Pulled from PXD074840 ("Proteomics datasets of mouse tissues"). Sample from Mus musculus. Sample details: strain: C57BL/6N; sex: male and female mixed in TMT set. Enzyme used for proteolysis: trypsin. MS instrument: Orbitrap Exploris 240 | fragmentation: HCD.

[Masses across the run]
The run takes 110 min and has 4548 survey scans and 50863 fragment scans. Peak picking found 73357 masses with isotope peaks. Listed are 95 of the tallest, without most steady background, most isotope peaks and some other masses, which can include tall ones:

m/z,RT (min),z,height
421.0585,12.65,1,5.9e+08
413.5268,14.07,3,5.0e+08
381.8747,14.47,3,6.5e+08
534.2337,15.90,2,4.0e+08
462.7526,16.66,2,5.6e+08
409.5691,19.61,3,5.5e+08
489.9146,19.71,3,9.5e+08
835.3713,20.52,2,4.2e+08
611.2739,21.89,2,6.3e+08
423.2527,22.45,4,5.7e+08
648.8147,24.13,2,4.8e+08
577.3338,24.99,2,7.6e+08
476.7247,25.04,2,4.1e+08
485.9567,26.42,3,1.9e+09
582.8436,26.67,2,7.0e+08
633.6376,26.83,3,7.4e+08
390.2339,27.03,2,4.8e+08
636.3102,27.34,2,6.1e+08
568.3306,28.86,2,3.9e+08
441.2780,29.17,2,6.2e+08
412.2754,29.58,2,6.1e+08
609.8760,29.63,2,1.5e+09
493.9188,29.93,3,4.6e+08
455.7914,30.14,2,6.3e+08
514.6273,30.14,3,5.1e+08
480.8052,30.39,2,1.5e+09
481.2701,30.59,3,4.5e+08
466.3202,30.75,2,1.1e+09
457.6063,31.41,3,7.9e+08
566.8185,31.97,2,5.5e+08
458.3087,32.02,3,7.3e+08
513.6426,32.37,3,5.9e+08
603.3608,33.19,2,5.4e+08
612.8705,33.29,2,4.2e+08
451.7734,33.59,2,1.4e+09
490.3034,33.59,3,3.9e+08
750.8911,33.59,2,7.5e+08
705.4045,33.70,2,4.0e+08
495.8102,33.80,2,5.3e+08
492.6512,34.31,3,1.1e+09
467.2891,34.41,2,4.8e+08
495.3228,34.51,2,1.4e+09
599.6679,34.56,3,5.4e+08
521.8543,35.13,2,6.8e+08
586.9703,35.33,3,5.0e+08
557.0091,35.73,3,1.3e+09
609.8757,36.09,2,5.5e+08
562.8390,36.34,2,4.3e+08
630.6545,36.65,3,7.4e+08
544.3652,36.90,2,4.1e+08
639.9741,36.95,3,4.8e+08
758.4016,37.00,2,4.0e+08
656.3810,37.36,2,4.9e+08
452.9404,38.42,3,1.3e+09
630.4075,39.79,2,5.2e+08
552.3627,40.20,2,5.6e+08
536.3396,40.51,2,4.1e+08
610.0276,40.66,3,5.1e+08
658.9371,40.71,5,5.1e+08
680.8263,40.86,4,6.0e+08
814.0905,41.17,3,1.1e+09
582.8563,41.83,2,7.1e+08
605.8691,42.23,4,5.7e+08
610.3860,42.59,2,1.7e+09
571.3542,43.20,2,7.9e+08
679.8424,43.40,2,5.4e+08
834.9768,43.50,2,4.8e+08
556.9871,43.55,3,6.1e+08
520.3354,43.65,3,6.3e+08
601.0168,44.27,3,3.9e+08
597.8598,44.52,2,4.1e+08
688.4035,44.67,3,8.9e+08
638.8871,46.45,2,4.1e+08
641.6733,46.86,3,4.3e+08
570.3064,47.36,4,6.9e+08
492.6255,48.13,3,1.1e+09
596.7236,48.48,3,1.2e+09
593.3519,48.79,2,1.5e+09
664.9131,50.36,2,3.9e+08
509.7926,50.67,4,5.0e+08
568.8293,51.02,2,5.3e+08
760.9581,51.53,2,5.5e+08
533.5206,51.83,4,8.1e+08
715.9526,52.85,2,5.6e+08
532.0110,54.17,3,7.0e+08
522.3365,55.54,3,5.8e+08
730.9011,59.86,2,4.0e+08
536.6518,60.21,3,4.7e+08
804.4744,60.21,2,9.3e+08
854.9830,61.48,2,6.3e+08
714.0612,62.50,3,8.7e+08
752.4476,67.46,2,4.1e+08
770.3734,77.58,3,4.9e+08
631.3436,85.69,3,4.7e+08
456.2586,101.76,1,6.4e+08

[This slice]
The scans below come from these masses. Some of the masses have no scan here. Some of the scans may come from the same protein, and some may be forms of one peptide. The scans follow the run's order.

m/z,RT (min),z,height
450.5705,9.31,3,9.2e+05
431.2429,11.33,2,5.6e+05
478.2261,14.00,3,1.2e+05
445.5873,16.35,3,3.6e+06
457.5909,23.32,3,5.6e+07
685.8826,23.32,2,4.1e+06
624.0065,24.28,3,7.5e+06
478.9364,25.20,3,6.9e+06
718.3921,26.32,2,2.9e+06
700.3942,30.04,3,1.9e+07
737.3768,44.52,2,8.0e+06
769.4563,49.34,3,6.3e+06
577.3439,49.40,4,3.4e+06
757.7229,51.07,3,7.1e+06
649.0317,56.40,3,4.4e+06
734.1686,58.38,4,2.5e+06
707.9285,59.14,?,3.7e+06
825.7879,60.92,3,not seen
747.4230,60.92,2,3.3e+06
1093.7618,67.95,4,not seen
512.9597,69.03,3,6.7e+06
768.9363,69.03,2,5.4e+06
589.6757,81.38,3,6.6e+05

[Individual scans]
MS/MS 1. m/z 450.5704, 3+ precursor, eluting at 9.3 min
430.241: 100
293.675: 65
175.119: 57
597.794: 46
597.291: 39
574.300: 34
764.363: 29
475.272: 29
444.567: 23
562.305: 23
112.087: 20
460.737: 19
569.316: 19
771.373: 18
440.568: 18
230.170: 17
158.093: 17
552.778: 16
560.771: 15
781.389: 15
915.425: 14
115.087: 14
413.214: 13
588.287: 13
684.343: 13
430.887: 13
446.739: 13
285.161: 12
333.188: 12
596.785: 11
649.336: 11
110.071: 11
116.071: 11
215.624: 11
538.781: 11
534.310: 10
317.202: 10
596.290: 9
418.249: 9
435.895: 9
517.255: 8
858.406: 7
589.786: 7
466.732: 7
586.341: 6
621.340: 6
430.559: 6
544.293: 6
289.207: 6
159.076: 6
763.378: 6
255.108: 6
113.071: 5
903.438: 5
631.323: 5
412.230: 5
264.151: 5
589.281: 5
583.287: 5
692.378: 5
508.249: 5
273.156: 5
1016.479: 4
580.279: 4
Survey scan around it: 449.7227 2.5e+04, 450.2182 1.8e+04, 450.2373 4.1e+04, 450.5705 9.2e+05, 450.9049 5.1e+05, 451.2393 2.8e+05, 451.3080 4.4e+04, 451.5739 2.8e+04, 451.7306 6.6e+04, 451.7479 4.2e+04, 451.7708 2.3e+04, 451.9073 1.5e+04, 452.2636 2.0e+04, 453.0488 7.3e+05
Peaks accounted for: 175.119 -> y1; 333.188 -> y3; 430.241 -> y4; 215.624 -> y4 2+; 586.341 -> y5; 293.675 -> y5 2+; 466.732 -> y9 2+; 517.255 -> y10 2+; 317.202 -> b1; 418.249 -> b2; 475.272 -> b3; 562.305 -> b4; 649.336 -> b5; 764.363 -> b6; 460.737 -> b7 2+; 552.778 -> b9 2+; 158.093 -> y1-NH3; 412.230 -> y4-H2O; 413.214 -> y4-NH3; 569.316 -> y5-NH3; 285.161 -> y5-NH3 2+; 684.343 -> y6-NH3; 771.373 -> y7-NH3; 858.406 -> y8-NH3; 915.425 -> y9-NH3; 1016.479 -> y10-NH3; 508.249 -> y10-H2O 2+; 544.293 -> b4-H2O; 631.323 -> b5-H2O; 903.438 -> b7-NH3; 289.207 -> a1; 534.310 -> a4; 621.340 -> a5; 444.567 -> p-H2O 3+; 159.076 -> internal TG; 112.087 -> immonium R-NH3; 230.170 -> whole tag
Possible peptides: {"(tmt)-STGSSDRPSAR": "99%"}
From: ADP-ribosylation factor GTPase-activating protein 3 (Arfgap3, Q9D8S3)

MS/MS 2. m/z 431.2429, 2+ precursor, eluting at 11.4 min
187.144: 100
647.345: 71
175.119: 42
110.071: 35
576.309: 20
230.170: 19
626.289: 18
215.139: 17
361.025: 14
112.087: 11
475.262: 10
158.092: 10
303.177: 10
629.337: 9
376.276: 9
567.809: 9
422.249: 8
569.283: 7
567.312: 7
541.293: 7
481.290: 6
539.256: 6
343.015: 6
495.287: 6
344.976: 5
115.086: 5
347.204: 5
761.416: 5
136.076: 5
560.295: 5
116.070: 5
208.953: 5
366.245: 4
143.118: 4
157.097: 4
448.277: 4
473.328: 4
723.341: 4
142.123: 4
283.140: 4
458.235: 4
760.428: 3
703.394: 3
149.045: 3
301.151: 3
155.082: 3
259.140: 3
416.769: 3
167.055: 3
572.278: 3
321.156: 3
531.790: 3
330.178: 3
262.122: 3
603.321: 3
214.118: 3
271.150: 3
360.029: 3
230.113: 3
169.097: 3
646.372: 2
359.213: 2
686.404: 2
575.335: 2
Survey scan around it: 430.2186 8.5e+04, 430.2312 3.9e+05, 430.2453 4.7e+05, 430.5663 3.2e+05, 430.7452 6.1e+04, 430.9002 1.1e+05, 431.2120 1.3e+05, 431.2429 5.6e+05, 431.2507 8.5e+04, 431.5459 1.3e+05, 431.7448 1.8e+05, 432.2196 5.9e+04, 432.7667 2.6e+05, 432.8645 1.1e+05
Peaks accounted for: 175.119 -> y1; 347.204 -> y3; 475.262 -> y4; 576.309 -> y5; 647.345 -> y6; 760.428 -> y7; 215.139 -> b2; 158.092 -> y1-NH3; 259.140 -> y2-NH3; 330.178 -> y3-NH3; 458.235 -> y4-NH3; 629.337 -> y6-H2O; 187.144 -> a2; 230.113 -> internal TQ; 283.140 -> internal ATQ-H2O; 301.151 -> internal ATQ; 112.087 -> immonium R-NH3
Possible peptides: {"TLATQATR": "99%"}
From: ADP-ribosylation factor GTPase-activating protein 3 (Arfgap3, Q9D8S3)

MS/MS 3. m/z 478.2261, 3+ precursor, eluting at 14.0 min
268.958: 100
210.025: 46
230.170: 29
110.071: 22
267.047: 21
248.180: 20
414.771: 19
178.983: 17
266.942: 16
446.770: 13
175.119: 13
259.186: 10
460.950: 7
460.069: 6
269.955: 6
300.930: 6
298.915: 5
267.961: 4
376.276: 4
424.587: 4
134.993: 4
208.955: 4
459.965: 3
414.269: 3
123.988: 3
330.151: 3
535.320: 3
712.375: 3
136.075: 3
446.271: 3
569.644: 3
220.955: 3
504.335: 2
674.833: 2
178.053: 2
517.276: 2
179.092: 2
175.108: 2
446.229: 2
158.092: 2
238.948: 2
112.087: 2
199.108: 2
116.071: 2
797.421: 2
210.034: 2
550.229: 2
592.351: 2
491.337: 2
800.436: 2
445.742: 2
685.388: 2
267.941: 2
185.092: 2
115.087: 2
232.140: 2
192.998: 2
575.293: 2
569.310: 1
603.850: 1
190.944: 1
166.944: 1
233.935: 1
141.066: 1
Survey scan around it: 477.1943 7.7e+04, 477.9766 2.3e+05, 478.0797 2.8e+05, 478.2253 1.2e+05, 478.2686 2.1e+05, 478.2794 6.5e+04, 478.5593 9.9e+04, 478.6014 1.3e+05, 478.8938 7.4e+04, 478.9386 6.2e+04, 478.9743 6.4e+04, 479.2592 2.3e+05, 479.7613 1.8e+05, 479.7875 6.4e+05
Peaks accounted for: 175.119 -> y1; 232.140 -> y2; 517.276 -> y5; 550.229 -> b2; 158.092 -> y1-NH3; 110.071 -> immonium H; 112.087 -> immonium R-NH3; 230.170 -> whole tag
Possible peptides: {"(tmt)-C(cam)C(cam)HASAVADGR": "90%"}
From: Kelch-like protein 31 (Klhl31, Q8BWA5)

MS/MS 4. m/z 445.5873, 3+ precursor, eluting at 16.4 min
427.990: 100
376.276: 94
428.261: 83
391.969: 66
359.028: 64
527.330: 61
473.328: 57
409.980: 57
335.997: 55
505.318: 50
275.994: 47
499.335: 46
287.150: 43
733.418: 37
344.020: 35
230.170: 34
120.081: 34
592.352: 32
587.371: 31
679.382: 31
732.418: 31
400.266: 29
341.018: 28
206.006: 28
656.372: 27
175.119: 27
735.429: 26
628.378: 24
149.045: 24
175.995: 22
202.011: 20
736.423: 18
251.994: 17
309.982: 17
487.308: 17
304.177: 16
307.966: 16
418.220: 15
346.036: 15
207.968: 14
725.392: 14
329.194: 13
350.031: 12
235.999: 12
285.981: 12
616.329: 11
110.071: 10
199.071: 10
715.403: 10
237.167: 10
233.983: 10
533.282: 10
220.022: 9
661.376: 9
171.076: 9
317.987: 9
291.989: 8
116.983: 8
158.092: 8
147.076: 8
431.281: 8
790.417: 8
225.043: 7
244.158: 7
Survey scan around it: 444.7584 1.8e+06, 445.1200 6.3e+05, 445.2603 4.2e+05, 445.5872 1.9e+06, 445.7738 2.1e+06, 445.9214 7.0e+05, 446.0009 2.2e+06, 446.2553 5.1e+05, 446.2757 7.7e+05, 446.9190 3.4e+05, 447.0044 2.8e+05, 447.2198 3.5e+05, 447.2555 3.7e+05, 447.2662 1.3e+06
Peaks accounted for: 376.276 -> y1; 505.318 -> y2; 592.352 -> y3; 679.382 -> y4; 329.194 -> b3; 428.261 -> b4; 527.330 -> b5; 656.372 -> b6; 487.308 -> y2-H2O; 244.158 -> y2-H2O 2+; 661.376 -> y4-H2O; 790.417 -> y5-H2O; 725.392 -> b7-H2O; 400.266 -> a4; 499.335 -> a5; 628.378 -> a6; 230.170 -> whole tag
Possible peptides: {"RATVVESSEK(tmt)": "99%"}
From: 14-3-3 protein gamma (Ywhag, P61982)

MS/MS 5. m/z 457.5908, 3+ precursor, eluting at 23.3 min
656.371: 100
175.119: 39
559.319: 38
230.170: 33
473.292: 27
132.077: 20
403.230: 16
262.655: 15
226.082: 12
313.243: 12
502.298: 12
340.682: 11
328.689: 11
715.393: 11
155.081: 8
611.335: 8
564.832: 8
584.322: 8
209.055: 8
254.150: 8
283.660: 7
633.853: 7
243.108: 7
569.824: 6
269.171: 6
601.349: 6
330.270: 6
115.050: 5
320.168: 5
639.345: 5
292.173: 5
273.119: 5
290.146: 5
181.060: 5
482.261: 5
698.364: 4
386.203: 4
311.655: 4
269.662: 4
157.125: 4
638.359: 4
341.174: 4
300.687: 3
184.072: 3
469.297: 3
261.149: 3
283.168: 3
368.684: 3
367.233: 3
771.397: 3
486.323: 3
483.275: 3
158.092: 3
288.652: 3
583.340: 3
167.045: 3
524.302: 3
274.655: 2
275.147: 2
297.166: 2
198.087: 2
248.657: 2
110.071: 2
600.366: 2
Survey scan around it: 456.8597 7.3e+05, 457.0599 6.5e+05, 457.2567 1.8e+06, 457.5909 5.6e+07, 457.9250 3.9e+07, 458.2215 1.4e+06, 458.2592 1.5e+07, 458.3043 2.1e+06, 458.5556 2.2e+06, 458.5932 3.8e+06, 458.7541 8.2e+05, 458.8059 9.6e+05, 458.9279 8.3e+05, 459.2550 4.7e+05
Peaks accounted for: 175.119 -> y1; 290.146 -> y2; 403.230 -> y3; 502.298 -> y4; 559.319 -> y5; 656.371 -> y6; 328.689 -> y6 2+; 771.397 -> y7; 386.203 -> y7 2+; 564.832 -> y8 2+; 243.108 -> b2; 600.366 -> b3; 300.687 -> b3 2+; 715.393 -> b4; 158.092 -> y1-NH3; 273.119 -> y2-NH3; 638.359 -> y6-H2O; 639.345 -> y6-NH3; 226.082 -> b2-NH3; 583.340 -> b3-NH3; 292.173 -> b3-NH3 2+; 698.364 -> b4-NH3; 155.081 -> internal PG; 254.150 -> internal PGV; 367.233 -> internal PGVL; 473.292 -> internal K(tmt)D; 482.261 -> internal PGVLD; 486.323 -> internal QK(tmt); 601.349 -> internal QK(tmt)D; 230.170 -> whole tag
Possible peptides: {"NQK(tmt)DPGVLDR": "99%"}
From: Protein S100-A11 (S100a11, P50543)

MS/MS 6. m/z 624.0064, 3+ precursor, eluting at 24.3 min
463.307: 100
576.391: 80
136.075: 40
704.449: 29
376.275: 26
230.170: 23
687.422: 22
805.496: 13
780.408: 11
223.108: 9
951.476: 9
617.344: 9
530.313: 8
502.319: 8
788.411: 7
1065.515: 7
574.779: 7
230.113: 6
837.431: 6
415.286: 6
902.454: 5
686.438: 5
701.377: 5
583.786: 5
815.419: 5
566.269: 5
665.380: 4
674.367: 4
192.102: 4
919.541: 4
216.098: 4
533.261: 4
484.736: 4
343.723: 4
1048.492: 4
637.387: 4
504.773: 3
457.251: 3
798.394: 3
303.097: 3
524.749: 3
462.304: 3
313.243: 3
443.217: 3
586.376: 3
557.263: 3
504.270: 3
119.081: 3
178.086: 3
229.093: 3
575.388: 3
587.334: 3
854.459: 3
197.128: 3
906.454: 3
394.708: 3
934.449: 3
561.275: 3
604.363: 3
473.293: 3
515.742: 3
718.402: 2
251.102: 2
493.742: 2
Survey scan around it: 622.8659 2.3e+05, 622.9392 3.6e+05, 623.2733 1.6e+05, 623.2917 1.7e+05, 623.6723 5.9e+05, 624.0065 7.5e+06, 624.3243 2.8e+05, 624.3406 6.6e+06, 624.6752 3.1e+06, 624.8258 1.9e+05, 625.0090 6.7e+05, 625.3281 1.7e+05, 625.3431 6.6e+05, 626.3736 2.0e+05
Peaks accounted for: 376.275 -> y1; 463.307 -> y2; 576.391 -> y3; 704.449 -> y4; 805.496 -> y5; 919.541 -> y6; 251.102 -> b2; 665.380 -> b4; 780.408 -> b5; 837.431 -> b6; 951.476 -> b7; 1065.515 -> b8; 533.261 -> b8 2+; 583.786 -> b9 2+; 686.438 -> y4-H2O; 687.422 -> y4-NH3; 343.723 -> y4-H2O 2+; 934.449 -> b7-NH3; 1048.492 -> b8-NH3; 524.749 -> b8-NH3 2+; 574.779 -> b9-H2O 2+; 223.108 -> a2; 637.387 -> a4; 216.098 -> internal NT; 229.093 -> internal NN; 230.113 -> internal TQ; 415.286 -> internal GK(tmt); 473.293 -> internal K(tmt)D; 502.319 -> internal SGK(tmt); 530.313 -> internal GK(tmt)D; 587.334 -> internal GK(tmt)DG; 617.344 -> internal SGK(tmt)D; 136.075 -> immonium Y; 230.170 -> whole tag
Possible peptides: {"YSGK(tmt)DGNNTQLSK(tmt)": "99%"}
From: Protein S100-A11 (S100a11, P50543)

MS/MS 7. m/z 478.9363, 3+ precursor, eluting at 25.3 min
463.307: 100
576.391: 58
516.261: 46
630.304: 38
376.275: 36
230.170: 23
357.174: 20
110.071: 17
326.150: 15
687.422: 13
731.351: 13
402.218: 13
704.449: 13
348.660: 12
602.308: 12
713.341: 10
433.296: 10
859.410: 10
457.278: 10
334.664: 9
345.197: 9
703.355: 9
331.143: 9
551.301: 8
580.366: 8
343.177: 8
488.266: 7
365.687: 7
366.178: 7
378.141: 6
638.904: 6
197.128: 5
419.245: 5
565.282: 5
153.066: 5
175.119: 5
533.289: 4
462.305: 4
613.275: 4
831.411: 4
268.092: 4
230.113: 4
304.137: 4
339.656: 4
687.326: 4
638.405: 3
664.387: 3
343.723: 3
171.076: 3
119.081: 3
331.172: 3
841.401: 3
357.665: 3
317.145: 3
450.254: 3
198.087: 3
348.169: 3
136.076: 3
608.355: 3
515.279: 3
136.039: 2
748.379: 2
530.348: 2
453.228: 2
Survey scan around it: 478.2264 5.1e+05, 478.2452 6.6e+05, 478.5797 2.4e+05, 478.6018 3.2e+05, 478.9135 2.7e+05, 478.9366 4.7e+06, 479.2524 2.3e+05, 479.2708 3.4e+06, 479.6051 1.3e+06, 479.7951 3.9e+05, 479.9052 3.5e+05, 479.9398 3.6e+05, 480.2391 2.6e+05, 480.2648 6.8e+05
Compared with scan 6, this peptide measures about 435.21 Da lighter. Recurring here: that scan's y1, y2, y3 and y4. Moved by the same mass: that scan's b5 to 345.197 (b1 here), b6 to 402.218 (b2 here), b7 to 516.261 (b3 here), b8 to 630.304 (b4 here).
Peaks accounted for: 376.275 -> y1; 463.307 -> y2; 576.391 -> y3; 704.449 -> y4; 345.197 -> b1; 402.218 -> b2; 516.261 -> b3; 630.304 -> b4; 731.351 -> b5; 859.410 -> b6; 687.422 -> y4-NH3; 343.723 -> y4-H2O 2+; 613.275 -> b4-NH3; 713.341 -> b5-H2O; 841.401 -> b6-H2O; 488.266 -> a3; 602.308 -> a4; 703.355 -> a5; 831.411 -> a6; 230.113 -> internal TQ; 230.170 -> whole tag
Possible peptides: {"(tmt)-DGNNTQLSK(tmt)": "99%"}
From: Protein S100-A11 (S100a11, P50543)

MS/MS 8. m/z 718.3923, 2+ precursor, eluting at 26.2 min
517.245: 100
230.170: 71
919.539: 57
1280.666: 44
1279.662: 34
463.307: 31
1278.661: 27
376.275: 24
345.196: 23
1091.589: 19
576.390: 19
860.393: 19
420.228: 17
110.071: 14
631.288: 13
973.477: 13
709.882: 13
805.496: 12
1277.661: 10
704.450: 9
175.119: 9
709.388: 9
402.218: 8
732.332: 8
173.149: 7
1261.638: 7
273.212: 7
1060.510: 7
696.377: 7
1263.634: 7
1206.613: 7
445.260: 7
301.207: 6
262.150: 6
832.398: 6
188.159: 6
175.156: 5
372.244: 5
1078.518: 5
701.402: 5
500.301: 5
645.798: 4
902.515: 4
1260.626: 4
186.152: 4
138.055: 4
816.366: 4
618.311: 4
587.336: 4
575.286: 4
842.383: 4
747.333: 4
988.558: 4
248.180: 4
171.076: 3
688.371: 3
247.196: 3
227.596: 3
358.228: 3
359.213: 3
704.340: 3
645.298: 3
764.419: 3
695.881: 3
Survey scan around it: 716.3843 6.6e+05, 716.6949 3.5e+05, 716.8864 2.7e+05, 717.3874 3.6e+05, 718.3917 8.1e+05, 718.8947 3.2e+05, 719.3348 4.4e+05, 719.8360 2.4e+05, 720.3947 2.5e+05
Relative to scan 7, the neutral mass is about 0.98 Da heavier. The peaks in common include that scan's b1, b2, y1, y2, y3 and y4. Shifted by that mass: that scan's b3 to 517.245, b4 to 631.288, b5 to 732.332, b6 to 860.393.
Peaks accounted for: 376.275 -> y1; 463.307 -> y2; 576.390 -> y3; 704.450 -> y4; 805.496 -> y5; 919.539 -> y6; 1091.589 -> y8; 345.196 -> b1; 402.218 -> b2; 517.245 -> b3; 631.288 -> b4; 732.332 -> b5; 860.393 -> b6; 973.477 -> b7; 1060.510 -> b8; 902.515 -> y6-NH3; 842.383 -> b6-H2O; 704.340 -> a5; 832.398 -> a6; 709.388 -> p-H2O 2+; 709.882 -> p-NH3 2+; 230.170 -> whole tag
Possible peptides: {"(tmt)-DGN(deam)NTQLSK(tmt)": "99%"}
From: Protein S100-A11 (S100a11, P50543)

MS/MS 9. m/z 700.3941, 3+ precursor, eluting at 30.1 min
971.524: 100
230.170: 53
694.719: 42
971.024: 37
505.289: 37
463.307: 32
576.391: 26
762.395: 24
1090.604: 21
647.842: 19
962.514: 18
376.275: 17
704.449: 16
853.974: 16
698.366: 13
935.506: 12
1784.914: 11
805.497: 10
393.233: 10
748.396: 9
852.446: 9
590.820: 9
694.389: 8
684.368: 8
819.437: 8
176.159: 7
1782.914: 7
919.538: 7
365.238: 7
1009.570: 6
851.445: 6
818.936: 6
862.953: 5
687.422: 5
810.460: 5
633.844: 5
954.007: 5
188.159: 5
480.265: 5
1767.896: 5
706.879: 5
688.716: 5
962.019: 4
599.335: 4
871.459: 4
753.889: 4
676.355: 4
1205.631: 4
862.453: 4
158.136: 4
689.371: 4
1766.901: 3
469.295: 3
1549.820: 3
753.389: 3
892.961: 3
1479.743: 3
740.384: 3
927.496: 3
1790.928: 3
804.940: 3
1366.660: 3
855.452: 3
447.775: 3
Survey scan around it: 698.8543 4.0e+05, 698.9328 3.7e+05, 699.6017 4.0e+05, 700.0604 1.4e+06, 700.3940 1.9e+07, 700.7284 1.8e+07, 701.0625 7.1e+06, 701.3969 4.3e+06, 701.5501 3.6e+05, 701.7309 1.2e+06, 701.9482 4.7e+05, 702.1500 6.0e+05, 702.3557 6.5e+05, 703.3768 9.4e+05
Against scan 6, the neutral mass is about 229.16 Da heavier. The peaks in common include that scan's y1, y2, y3, y4, y5 and y6. Shifted by that mass, divided by the ion's charge: scan 6's b2 to 480.265, b5 to 1009.570, b8 2+ to 647.842, b9 2+ to 698.366.
Peaks accounted for: 376.275 -> y1; 463.307 -> y2; 576.391 -> y3; 704.449 -> y4; 805.497 -> y5; 919.538 -> y6; 1090.604 -> y8; 1205.631 -> y9; 810.460 -> y11 2+; 853.974 -> y12 2+; 393.233 -> b1; 480.265 -> b2; 447.775 -> b4 2+; 1009.570 -> b5; 505.289 -> b5 2+; 590.820 -> b7 2+; 647.842 -> b8 2+; 698.366 -> b9 2+; 762.395 -> b10 2+; 818.936 -> b11 2+; 862.453 -> b12 2+; 687.422 -> y4-NH3; 753.389 -> b10-H2O 2+; 753.889 -> b10-NH3 2+; 365.238 -> a1; 694.389 -> p-H2O 3+; 694.719 -> p-NH3 3+; 230.170 -> whole tag; 819.437 -> b11 2+ iso1; 862.953 -> b12 2+ iso1
Possible peptides: {"(tmt)-YSGK(tmt)DGNNTQLSK(tmt)": "99%"}
From: Protein S100-A11 (S100a11, P50543)

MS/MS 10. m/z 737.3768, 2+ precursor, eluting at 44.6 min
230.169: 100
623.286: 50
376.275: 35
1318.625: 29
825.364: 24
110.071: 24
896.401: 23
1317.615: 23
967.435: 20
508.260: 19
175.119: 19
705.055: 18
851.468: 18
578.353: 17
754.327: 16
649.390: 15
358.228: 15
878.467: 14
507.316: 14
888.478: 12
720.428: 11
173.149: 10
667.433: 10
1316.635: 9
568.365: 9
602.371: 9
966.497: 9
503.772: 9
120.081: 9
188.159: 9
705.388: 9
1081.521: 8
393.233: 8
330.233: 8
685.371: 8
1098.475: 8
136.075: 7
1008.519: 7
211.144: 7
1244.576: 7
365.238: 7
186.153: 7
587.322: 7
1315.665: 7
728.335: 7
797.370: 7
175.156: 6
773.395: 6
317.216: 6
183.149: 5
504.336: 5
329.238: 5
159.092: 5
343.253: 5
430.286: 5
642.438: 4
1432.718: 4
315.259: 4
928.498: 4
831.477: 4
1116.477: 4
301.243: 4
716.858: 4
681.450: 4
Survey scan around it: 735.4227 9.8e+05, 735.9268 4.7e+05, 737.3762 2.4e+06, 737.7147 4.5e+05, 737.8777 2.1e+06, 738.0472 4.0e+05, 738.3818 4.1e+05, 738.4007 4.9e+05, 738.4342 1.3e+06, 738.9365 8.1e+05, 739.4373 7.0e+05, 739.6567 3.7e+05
Peaks accounted for: 376.275 -> y1; 507.316 -> y2; 578.353 -> y3; 649.390 -> y4; 720.428 -> y5; 851.468 -> y6; 966.497 -> y7; 1081.521 -> y8; 393.233 -> b1; 508.260 -> b2; 623.286 -> b3; 754.327 -> b4; 825.364 -> b5; 896.401 -> b6; 967.435 -> b7; 1098.475 -> b8; 365.238 -> a1; 797.370 -> a5; 136.075 -> immonium Y; 230.169 -> whole tag
Possible peptides: {"(tmt)-YDDMAAAMK(tmt)": "99%"}
From: 14-3-3 protein gamma (Ywhag, P61982) (or a close relative)

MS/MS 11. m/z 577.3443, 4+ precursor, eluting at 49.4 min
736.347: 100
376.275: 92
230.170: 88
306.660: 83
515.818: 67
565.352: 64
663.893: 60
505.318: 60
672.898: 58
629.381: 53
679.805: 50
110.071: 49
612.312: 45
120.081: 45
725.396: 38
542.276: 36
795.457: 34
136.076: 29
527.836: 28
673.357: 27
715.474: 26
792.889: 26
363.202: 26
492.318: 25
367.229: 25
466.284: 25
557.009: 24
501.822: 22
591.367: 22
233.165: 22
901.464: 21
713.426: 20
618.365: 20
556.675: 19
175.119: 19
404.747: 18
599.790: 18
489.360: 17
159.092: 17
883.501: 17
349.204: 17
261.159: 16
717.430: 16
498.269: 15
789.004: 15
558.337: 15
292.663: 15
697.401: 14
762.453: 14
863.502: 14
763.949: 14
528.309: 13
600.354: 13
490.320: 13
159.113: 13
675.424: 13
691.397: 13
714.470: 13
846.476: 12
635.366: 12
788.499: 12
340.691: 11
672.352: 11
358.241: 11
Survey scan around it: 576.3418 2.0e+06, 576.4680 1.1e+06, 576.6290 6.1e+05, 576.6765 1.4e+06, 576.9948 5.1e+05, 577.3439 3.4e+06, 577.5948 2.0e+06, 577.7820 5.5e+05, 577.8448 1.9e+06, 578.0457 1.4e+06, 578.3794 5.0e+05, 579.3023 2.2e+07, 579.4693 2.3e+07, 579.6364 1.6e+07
Peaks accounted for: 376.275 -> y1; 505.318 -> y2; 675.424 -> y4; 762.453 -> y5; 863.502 -> y6; 466.284 -> b4 2+; 515.818 -> b5 2+; 565.352 -> b6 2+; 629.381 -> b7 2+; 672.898 -> b8 2+; 846.476 -> y6-NH3; 663.893 -> b8-H2O 2+; 713.426 -> b9-H2O 2+; 763.949 -> b10-H2O 2+; 230.170 -> whole tag
Possible peptides: {"(tmt)-TK(tmt)ENVVQSVTSVAEK(tmt)": "99%"}
From: Gamma-synuclein (Sncg, Q9Z0F7)

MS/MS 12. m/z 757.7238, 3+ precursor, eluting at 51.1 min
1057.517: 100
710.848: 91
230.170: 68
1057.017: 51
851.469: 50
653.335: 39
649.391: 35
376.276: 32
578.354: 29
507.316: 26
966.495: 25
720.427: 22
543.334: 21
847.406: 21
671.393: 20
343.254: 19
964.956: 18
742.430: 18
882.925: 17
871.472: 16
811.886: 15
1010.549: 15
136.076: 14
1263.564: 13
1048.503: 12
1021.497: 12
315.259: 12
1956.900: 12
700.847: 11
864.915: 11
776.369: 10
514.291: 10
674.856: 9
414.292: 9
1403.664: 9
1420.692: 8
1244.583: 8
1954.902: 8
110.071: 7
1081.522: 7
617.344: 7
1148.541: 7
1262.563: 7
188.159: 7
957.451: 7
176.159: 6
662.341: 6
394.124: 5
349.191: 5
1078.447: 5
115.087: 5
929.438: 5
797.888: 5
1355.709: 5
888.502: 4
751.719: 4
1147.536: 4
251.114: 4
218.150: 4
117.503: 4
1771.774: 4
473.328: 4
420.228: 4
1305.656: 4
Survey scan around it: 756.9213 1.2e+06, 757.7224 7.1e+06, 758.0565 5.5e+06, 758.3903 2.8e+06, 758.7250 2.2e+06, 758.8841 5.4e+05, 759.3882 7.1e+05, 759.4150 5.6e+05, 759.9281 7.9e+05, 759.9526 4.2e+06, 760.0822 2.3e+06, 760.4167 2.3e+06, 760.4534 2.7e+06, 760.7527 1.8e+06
Relative to scan 10, the neutral mass is about 797.41 Da heavier. The peaks in common include that scan's y1, y2, y3, y4, y5, y6, y7 and y8. Shifted by that mass: scan 10's b2 to 1305.656 (b9 here), b3 to 1420.692 (b10 here).
Peaks accounted for: 376.276 -> y1; 507.316 -> y2; 578.354 -> y3; 649.391 -> y4; 720.427 -> y5; 851.469 -> y6; 966.495 -> y7; 1081.522 -> y8; 1244.583 -> y9; 700.847 -> y10 2+; 864.915 -> y13 2+; 929.438 -> y14 2+; 964.956 -> y15 2+; 343.254 -> b1; 414.292 -> b2; 543.334 -> b3; 671.393 -> b4; 742.430 -> b5; 871.472 -> b6; 514.291 -> b7 2+; 1305.656 -> b9; 653.335 -> b9 2+; 1420.692 -> b10; 710.848 -> b10 2+; 776.369 -> b11 2+; 811.886 -> b12 2+; 847.406 -> b13 2+; 882.925 -> b14 2+; 1010.549 -> b7-NH3; 1403.664 -> b10-NH3; 315.259 -> a1; 751.719 -> p-H2O 3+; 394.124 -> internal YDD; 136.076 -> immonium Y; 230.170 -> whole tag
Possible peptides: {"(tmt)-LAEQAERYDDMAAAMK(tmt)": "99%"}
From: 14-3-3 protein gamma (Ywhag, P61982) (or a close relative)

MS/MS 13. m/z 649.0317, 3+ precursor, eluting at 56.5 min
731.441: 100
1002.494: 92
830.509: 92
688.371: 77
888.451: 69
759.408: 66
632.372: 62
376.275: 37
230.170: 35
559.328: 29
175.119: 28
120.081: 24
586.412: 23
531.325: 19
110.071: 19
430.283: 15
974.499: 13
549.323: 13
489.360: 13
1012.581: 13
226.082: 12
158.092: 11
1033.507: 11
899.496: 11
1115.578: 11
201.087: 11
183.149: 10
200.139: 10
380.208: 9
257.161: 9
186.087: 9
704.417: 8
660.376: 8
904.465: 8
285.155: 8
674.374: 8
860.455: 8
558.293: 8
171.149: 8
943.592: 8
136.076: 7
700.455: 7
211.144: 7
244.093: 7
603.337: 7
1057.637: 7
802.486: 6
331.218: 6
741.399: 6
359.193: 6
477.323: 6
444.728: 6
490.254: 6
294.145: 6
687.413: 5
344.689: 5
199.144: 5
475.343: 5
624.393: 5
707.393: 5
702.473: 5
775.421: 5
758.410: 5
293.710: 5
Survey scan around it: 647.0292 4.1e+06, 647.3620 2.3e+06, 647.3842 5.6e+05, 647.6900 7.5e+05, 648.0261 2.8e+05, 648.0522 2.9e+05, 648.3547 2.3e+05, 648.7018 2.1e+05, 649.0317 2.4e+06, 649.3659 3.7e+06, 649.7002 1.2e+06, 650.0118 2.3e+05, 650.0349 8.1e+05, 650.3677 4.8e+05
Peaks accounted for: 175.119 -> y1; 531.325 -> y5; 632.372 -> y6; 731.441 -> y7; 830.509 -> y8; 943.592 -> y9; 1057.637 -> y10; 758.410 -> y14 2+; 331.218 -> b1; 430.283 -> b2; 559.328 -> b3; 688.371 -> b4; 759.408 -> b5; 888.451 -> b6; 1002.494 -> b7; 1115.578 -> b8; 158.092 -> y1-NH3; 257.161 -> y2-NH3; 741.399 -> b5-H2O; 660.376 -> a4; 860.455 -> a6; 974.499 -> a7; 171.149 -> internal VV-CO; 199.144 -> internal VV; 201.087 -> internal EA; 226.082 -> internal EN-H2O; 244.093 -> internal EN; 359.193 -> internal VTTG; 230.170 -> whole tag
Possible peptides: {"(tmt)-TVEEAENIVVTTGVVR": "99%"}
From: Gamma-synuclein (Sncg, Q9Z0F7)

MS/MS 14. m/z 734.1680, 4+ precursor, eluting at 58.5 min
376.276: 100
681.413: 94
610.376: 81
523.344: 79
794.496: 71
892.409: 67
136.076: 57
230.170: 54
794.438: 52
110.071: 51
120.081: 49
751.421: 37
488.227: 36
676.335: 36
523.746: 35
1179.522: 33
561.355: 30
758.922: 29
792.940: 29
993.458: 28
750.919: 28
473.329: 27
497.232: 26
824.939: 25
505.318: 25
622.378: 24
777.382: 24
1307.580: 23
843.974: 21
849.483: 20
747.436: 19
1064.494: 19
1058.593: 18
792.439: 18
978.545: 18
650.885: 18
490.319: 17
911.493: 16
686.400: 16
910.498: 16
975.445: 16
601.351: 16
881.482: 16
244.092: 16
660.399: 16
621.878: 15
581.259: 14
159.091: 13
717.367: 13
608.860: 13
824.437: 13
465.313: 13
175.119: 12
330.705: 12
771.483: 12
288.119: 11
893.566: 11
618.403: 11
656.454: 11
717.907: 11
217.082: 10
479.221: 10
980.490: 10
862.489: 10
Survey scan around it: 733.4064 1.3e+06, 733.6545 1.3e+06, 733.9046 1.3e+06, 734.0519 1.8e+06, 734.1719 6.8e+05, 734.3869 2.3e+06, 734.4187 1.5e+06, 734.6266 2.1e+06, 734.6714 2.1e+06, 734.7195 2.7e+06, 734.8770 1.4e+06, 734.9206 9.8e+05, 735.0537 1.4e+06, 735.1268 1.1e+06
Peaks accounted for: 376.276 -> y1; 490.319 -> y2; 561.355 -> y3; 601.351 -> b7 2+; 650.885 -> b8 2+; 758.922 -> b10 2+; 794.438 -> b11 2+; 843.974 -> b12 2+; 230.170 -> whole tag
Possible peptides: {"(tmt)-TK(tmt)EQANAVSEAVVSSVNTVANK(tmt)": "90%"}
From: Gamma-synuclein (Sncg, Q9Z0F7)
Further peaks fit a co-eluting peptide: (tmt)-ETTDTDTADQVIASFK(tmt) [z=3] - 523.344 -> y2; 610.376 -> y3; 676.335 -> b4; 681.413 -> y4; 777.382 -> b5; 794.496 -> y5; 892.409 -> b6; 893.566 -> y6; 993.458 -> b7; 1064.494 -> b8; 1179.522 -> b9; 1307.580 -> b10

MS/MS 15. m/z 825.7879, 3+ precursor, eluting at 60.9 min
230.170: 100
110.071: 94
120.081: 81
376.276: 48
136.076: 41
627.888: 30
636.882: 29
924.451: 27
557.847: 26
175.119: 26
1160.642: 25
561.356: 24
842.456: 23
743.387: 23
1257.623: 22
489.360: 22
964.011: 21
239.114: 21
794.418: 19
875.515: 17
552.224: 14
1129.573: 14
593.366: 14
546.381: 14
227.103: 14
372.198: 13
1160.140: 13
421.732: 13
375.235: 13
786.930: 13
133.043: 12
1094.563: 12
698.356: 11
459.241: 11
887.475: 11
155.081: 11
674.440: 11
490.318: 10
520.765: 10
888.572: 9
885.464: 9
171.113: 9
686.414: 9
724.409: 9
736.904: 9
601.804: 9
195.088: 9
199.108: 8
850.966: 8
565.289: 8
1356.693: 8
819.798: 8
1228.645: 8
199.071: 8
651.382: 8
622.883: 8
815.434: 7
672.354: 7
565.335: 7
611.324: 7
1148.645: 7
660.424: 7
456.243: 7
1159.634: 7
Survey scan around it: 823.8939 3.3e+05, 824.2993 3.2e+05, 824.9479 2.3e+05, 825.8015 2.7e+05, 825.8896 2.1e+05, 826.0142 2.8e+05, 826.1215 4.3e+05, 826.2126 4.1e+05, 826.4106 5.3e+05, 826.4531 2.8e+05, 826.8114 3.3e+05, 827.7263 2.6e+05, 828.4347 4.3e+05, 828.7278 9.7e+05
Compared with scan 14, this peptide measures about 458.30 Da lighter. The peaks in common include scan 14's y1, y2 and y3.
Peaks accounted for: 376.276 -> y1; 490.318 -> y2; 561.356 -> y3; 660.424 -> y4; 875.515 -> y6; 1148.645 -> y9; 672.354 -> b4; 743.387 -> b5; 842.456 -> b6; 1129.573 -> b9; 1228.645 -> b10; 230.170 -> whole tag
Possible peptides: {"(tmt)-EQANAVSEAVVSSVNTVANK(tmt)": "99%"}
From: Gamma-synuclein (Sncg, Q9Z0F7)

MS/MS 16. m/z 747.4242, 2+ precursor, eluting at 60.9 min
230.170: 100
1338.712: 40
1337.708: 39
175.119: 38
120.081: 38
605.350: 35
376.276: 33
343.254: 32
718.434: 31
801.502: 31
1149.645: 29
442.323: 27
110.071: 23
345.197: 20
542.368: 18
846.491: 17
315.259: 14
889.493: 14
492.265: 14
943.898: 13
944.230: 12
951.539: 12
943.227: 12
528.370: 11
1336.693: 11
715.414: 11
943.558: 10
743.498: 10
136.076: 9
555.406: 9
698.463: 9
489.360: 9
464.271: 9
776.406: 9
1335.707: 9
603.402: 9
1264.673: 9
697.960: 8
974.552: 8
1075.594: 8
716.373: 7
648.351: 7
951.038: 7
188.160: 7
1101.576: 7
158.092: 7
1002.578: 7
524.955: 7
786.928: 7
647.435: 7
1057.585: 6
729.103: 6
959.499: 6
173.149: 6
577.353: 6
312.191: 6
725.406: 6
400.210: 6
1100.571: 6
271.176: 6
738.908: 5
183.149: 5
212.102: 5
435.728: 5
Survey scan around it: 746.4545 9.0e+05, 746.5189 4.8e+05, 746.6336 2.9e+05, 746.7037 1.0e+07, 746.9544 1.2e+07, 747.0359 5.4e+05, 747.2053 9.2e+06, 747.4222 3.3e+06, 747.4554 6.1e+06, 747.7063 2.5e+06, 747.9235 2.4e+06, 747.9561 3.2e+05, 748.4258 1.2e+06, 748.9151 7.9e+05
Peaks accounted for: 175.119 -> y1; 648.351 -> y5; 776.406 -> y6; 889.493 -> y7; 1002.578 -> y8; 1149.645 -> y9; 345.197 -> b1; 492.265 -> b2; 605.350 -> b3; 718.434 -> b4; 846.491 -> b5; 974.552 -> b6; 1075.594 -> b7; 158.092 -> y1-NH3; 271.176 -> y2-NH3; 1057.585 -> b7-H2O; 464.271 -> a2; 577.353 -> a3; 738.908 -> p-NH3 2+; 120.081 -> immonium F; 230.170 -> whole tag
Possible peptides: {"(tmt)-DFLLQQTMLR": "99%"}
From: Lactoylglutathione lyase (Glo1, Q9CPU0)

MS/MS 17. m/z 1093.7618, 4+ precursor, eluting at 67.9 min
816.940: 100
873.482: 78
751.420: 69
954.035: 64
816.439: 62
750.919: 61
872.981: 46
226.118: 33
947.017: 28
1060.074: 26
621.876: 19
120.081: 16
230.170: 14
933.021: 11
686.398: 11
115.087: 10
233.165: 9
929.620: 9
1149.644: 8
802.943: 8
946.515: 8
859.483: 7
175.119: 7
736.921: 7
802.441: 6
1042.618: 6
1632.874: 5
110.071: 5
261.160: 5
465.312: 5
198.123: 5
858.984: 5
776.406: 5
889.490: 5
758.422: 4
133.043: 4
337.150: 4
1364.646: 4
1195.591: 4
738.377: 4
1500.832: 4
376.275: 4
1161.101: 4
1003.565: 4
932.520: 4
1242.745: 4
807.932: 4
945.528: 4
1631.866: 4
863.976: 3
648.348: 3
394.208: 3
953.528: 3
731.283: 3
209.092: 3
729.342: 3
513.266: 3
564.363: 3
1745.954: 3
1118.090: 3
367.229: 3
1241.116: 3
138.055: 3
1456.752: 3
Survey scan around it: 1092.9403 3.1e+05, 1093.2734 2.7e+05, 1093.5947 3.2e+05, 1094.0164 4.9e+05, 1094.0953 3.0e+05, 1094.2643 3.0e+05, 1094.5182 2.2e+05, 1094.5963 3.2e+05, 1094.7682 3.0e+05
Relative to scan 16, this peptide measures about 2878.18 Da heavier. Shared peaks include that scan's y1, y5, y6, y7 and y9.
Peaks accounted for: 175.119 -> y1; 648.348 -> y5; 776.406 -> y6; 889.490 -> y7; 1149.644 -> y9; 954.035 -> y14 2+; 1060.074 -> y16 2+; 1161.101 -> y18 2+; 1241.116 -> y19 2+; 1364.646 -> y21 2+; 945.528 -> y14-NH3 2+; 120.081 -> immonium F; 133.043 -> immonium C(cam); 230.170 -> whole tag
Possible peptides: {"(ac)-AEPQPASSGLTDETAFSC(cam)C(cam)SDPDPSTK(tmt)DFLLQQTMLR": "90%"}
From: Lactoylglutathione lyase (Glo1, Q9CPU0)

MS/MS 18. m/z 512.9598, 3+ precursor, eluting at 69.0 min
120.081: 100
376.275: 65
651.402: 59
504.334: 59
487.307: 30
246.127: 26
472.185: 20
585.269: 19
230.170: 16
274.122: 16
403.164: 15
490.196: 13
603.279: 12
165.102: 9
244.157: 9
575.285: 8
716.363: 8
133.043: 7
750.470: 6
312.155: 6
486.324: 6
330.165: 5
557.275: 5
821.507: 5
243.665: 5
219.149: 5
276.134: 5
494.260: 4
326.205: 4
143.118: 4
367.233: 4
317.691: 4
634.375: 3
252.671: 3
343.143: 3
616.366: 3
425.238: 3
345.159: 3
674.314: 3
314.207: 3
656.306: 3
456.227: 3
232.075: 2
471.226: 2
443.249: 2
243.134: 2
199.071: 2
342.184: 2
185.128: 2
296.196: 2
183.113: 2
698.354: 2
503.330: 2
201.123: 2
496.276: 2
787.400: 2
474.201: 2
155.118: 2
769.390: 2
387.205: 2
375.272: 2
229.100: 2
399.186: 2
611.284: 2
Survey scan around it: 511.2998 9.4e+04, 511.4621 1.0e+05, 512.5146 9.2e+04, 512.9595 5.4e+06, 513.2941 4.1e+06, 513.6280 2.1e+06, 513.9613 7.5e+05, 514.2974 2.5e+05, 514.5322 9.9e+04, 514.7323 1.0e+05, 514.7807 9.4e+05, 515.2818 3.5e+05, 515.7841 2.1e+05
Peaks accounted for: 376.275 -> y1; 504.334 -> y2; 252.671 -> y2 2+; 651.402 -> y3; 326.205 -> y3 2+; 750.470 -> y4; 821.507 -> y5; 274.122 -> b2; 403.164 -> b3; 490.196 -> b4; 603.279 -> b5; 716.363 -> b6; 787.400 -> b7; 486.324 -> y2-H2O; 487.307 -> y2-NH3; 244.157 -> y2-NH3 2+; 634.375 -> y3-NH3; 317.691 -> y3-NH3 2+; 472.185 -> b4-H2O; 585.269 -> b5-H2O; 698.354 -> b6-H2O; 769.390 -> b7-H2O; 133.043 -> a1; 246.127 -> a2; 575.285 -> a5; 183.113 -> internal SL-H2O; 185.128 -> internal IA; 201.123 -> internal SL; 243.134 -> internal IE; 276.134 -> internal FQ; 296.196 -> internal SLI-H2O; 312.155 -> internal IES-H2O; 314.207 -> internal SLI; 330.165 -> internal IES; 443.249 -> internal IESL; 120.081 -> immonium F; 230.170 -> whole tag
Possible peptides: {"C(cam)IESLIAVFQK(tmt)": "99%"}
From: Protein S100-A11 (S100a11, P50543)

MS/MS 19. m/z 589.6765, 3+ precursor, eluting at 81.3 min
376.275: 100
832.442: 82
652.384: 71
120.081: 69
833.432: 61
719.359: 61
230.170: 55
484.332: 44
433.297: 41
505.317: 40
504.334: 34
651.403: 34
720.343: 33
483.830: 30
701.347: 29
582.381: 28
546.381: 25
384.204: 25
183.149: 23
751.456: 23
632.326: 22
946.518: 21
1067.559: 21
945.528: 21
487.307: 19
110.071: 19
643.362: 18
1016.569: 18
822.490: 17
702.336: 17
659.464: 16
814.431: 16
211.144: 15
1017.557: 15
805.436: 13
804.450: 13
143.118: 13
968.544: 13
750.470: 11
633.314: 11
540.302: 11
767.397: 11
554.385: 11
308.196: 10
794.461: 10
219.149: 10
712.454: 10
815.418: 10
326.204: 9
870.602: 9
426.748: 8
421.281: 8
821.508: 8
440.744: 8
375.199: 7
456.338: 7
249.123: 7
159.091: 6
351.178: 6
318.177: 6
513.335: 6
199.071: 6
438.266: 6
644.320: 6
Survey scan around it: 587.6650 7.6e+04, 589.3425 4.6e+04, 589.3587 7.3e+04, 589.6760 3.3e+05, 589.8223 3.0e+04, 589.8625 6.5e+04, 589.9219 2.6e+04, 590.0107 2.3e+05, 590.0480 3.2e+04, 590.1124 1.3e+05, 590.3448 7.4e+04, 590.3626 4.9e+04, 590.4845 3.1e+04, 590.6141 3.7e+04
Peaks accounted for: 376.275 -> y1; 505.317 -> y2; 652.384 -> y3; 751.456 -> y4; 822.490 -> y5; 632.326 -> b3; 719.359 -> b4; 832.442 -> b5; 945.528 -> b6; 1016.569 -> b7; 487.307 -> y2-H2O; 701.347 -> b4-H2O; 814.431 -> b5-H2O; 804.450 -> a5; 120.081 -> immonium F; 230.170 -> whole tag
Possible peptides: {"(tmt)-C(cam)IESLIAVFQ(deam)K(tmt)": "95%"}
From: Protein S100-A11 (S100a11, P50543)

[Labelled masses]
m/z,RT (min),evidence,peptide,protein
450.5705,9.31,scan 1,(tmt)-STGSSDRPSAR,Arfgap3
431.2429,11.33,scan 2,TLATQATR,Arfgap3
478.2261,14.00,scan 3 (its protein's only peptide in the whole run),(tmt)-C(cam)C(cam)HASAVADGR,Klhl31 (rests on one peptide)
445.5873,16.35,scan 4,RATVVESSEK(tmt),Ywhag
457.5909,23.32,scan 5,NQK(tmt)DPGVLDR,S100a11
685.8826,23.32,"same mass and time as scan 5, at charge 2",NQK(tmt)DPGVLDR,S100a11
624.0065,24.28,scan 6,YSGK(tmt)DGNNTQLSK(tmt),S100a11
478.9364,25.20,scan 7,(tmt)-DGNNTQLSK(tmt),S100a11
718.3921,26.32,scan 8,(tmt)-DGN(deam)NTQLSK(tmt),S100a11
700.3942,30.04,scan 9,(tmt)-YSGK(tmt)DGNNTQLSK(tmt),S100a11
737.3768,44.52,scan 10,(tmt)-YDDMAAAMK(tmt),Ywhag (or a close relative)
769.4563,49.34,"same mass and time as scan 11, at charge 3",(tmt)-TK(tmt)ENVVQSVTSVAEK(tmt),Sncg
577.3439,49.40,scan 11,(tmt)-TK(tmt)ENVVQSVTSVAEK(tmt),Sncg
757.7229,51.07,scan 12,(tmt)-LAEQAERYDDMAAAMK(tmt),Ywhag (or a close relative)
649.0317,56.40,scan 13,(tmt)-TVEEAENIVVTTGVVR,Sncg
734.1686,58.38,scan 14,(tmt)-TK(tmt)EQANAVSEAVVSSVNTVANK(tmt),Sncg
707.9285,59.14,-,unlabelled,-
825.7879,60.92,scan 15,(tmt)-EQANAVSEAVVSSVNTVANK(tmt),Sncg
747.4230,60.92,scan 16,(tmt)-DFLLQQTMLR,Glo1
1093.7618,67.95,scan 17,(ac)-AEPQPASSGLTDETAFSC(cam)C(cam)SDPDPSTK(tmt)DFLLQQTMLR,Glo1
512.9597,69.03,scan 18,C(cam)IESLIAVFQK(tmt),S100a11
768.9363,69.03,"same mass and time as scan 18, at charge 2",C(cam)IESLIAVFQK(tmt),S100a11
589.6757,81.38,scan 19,(tmt)-C(cam)IESLIAVFQ(deam)K(tmt),S100a11

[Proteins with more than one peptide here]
- Scans 1 and 2: 2 peptides of ADP-ribosylation factor GTPase-activating protein 3 (Arfgap3, Q9D8S3). These scans cover residues 119-126 and 400-410 of its 523 residues.
- Scans 4, 10 and 12: 3 peptides of 14-3-3 protein gamma (Ywhag, P61982). These scans cover residues 13-28 and 143-152 of its 247 residues. 2 of the peptides could also come from a close relative.
- Scans 5, 6, 7, 8, 9, 18 and 19: 4 peptides of Protein S100-A11 (S100a11, P50543). These scans cover residues 8-31 and 48-57 of its 98 residues.
- Scans 11, 13, 14 and 15: 4 peptides of Gamma-synuclein (Sncg, Q9Z0F7). These scans cover residues 44-96 of its 123 residues.
- Scans 16 and 17: 2 peptides of Lactoylglutathione lyase (Glo1, Q9CPU0). These scans cover residues 2-38 of its 184 residues.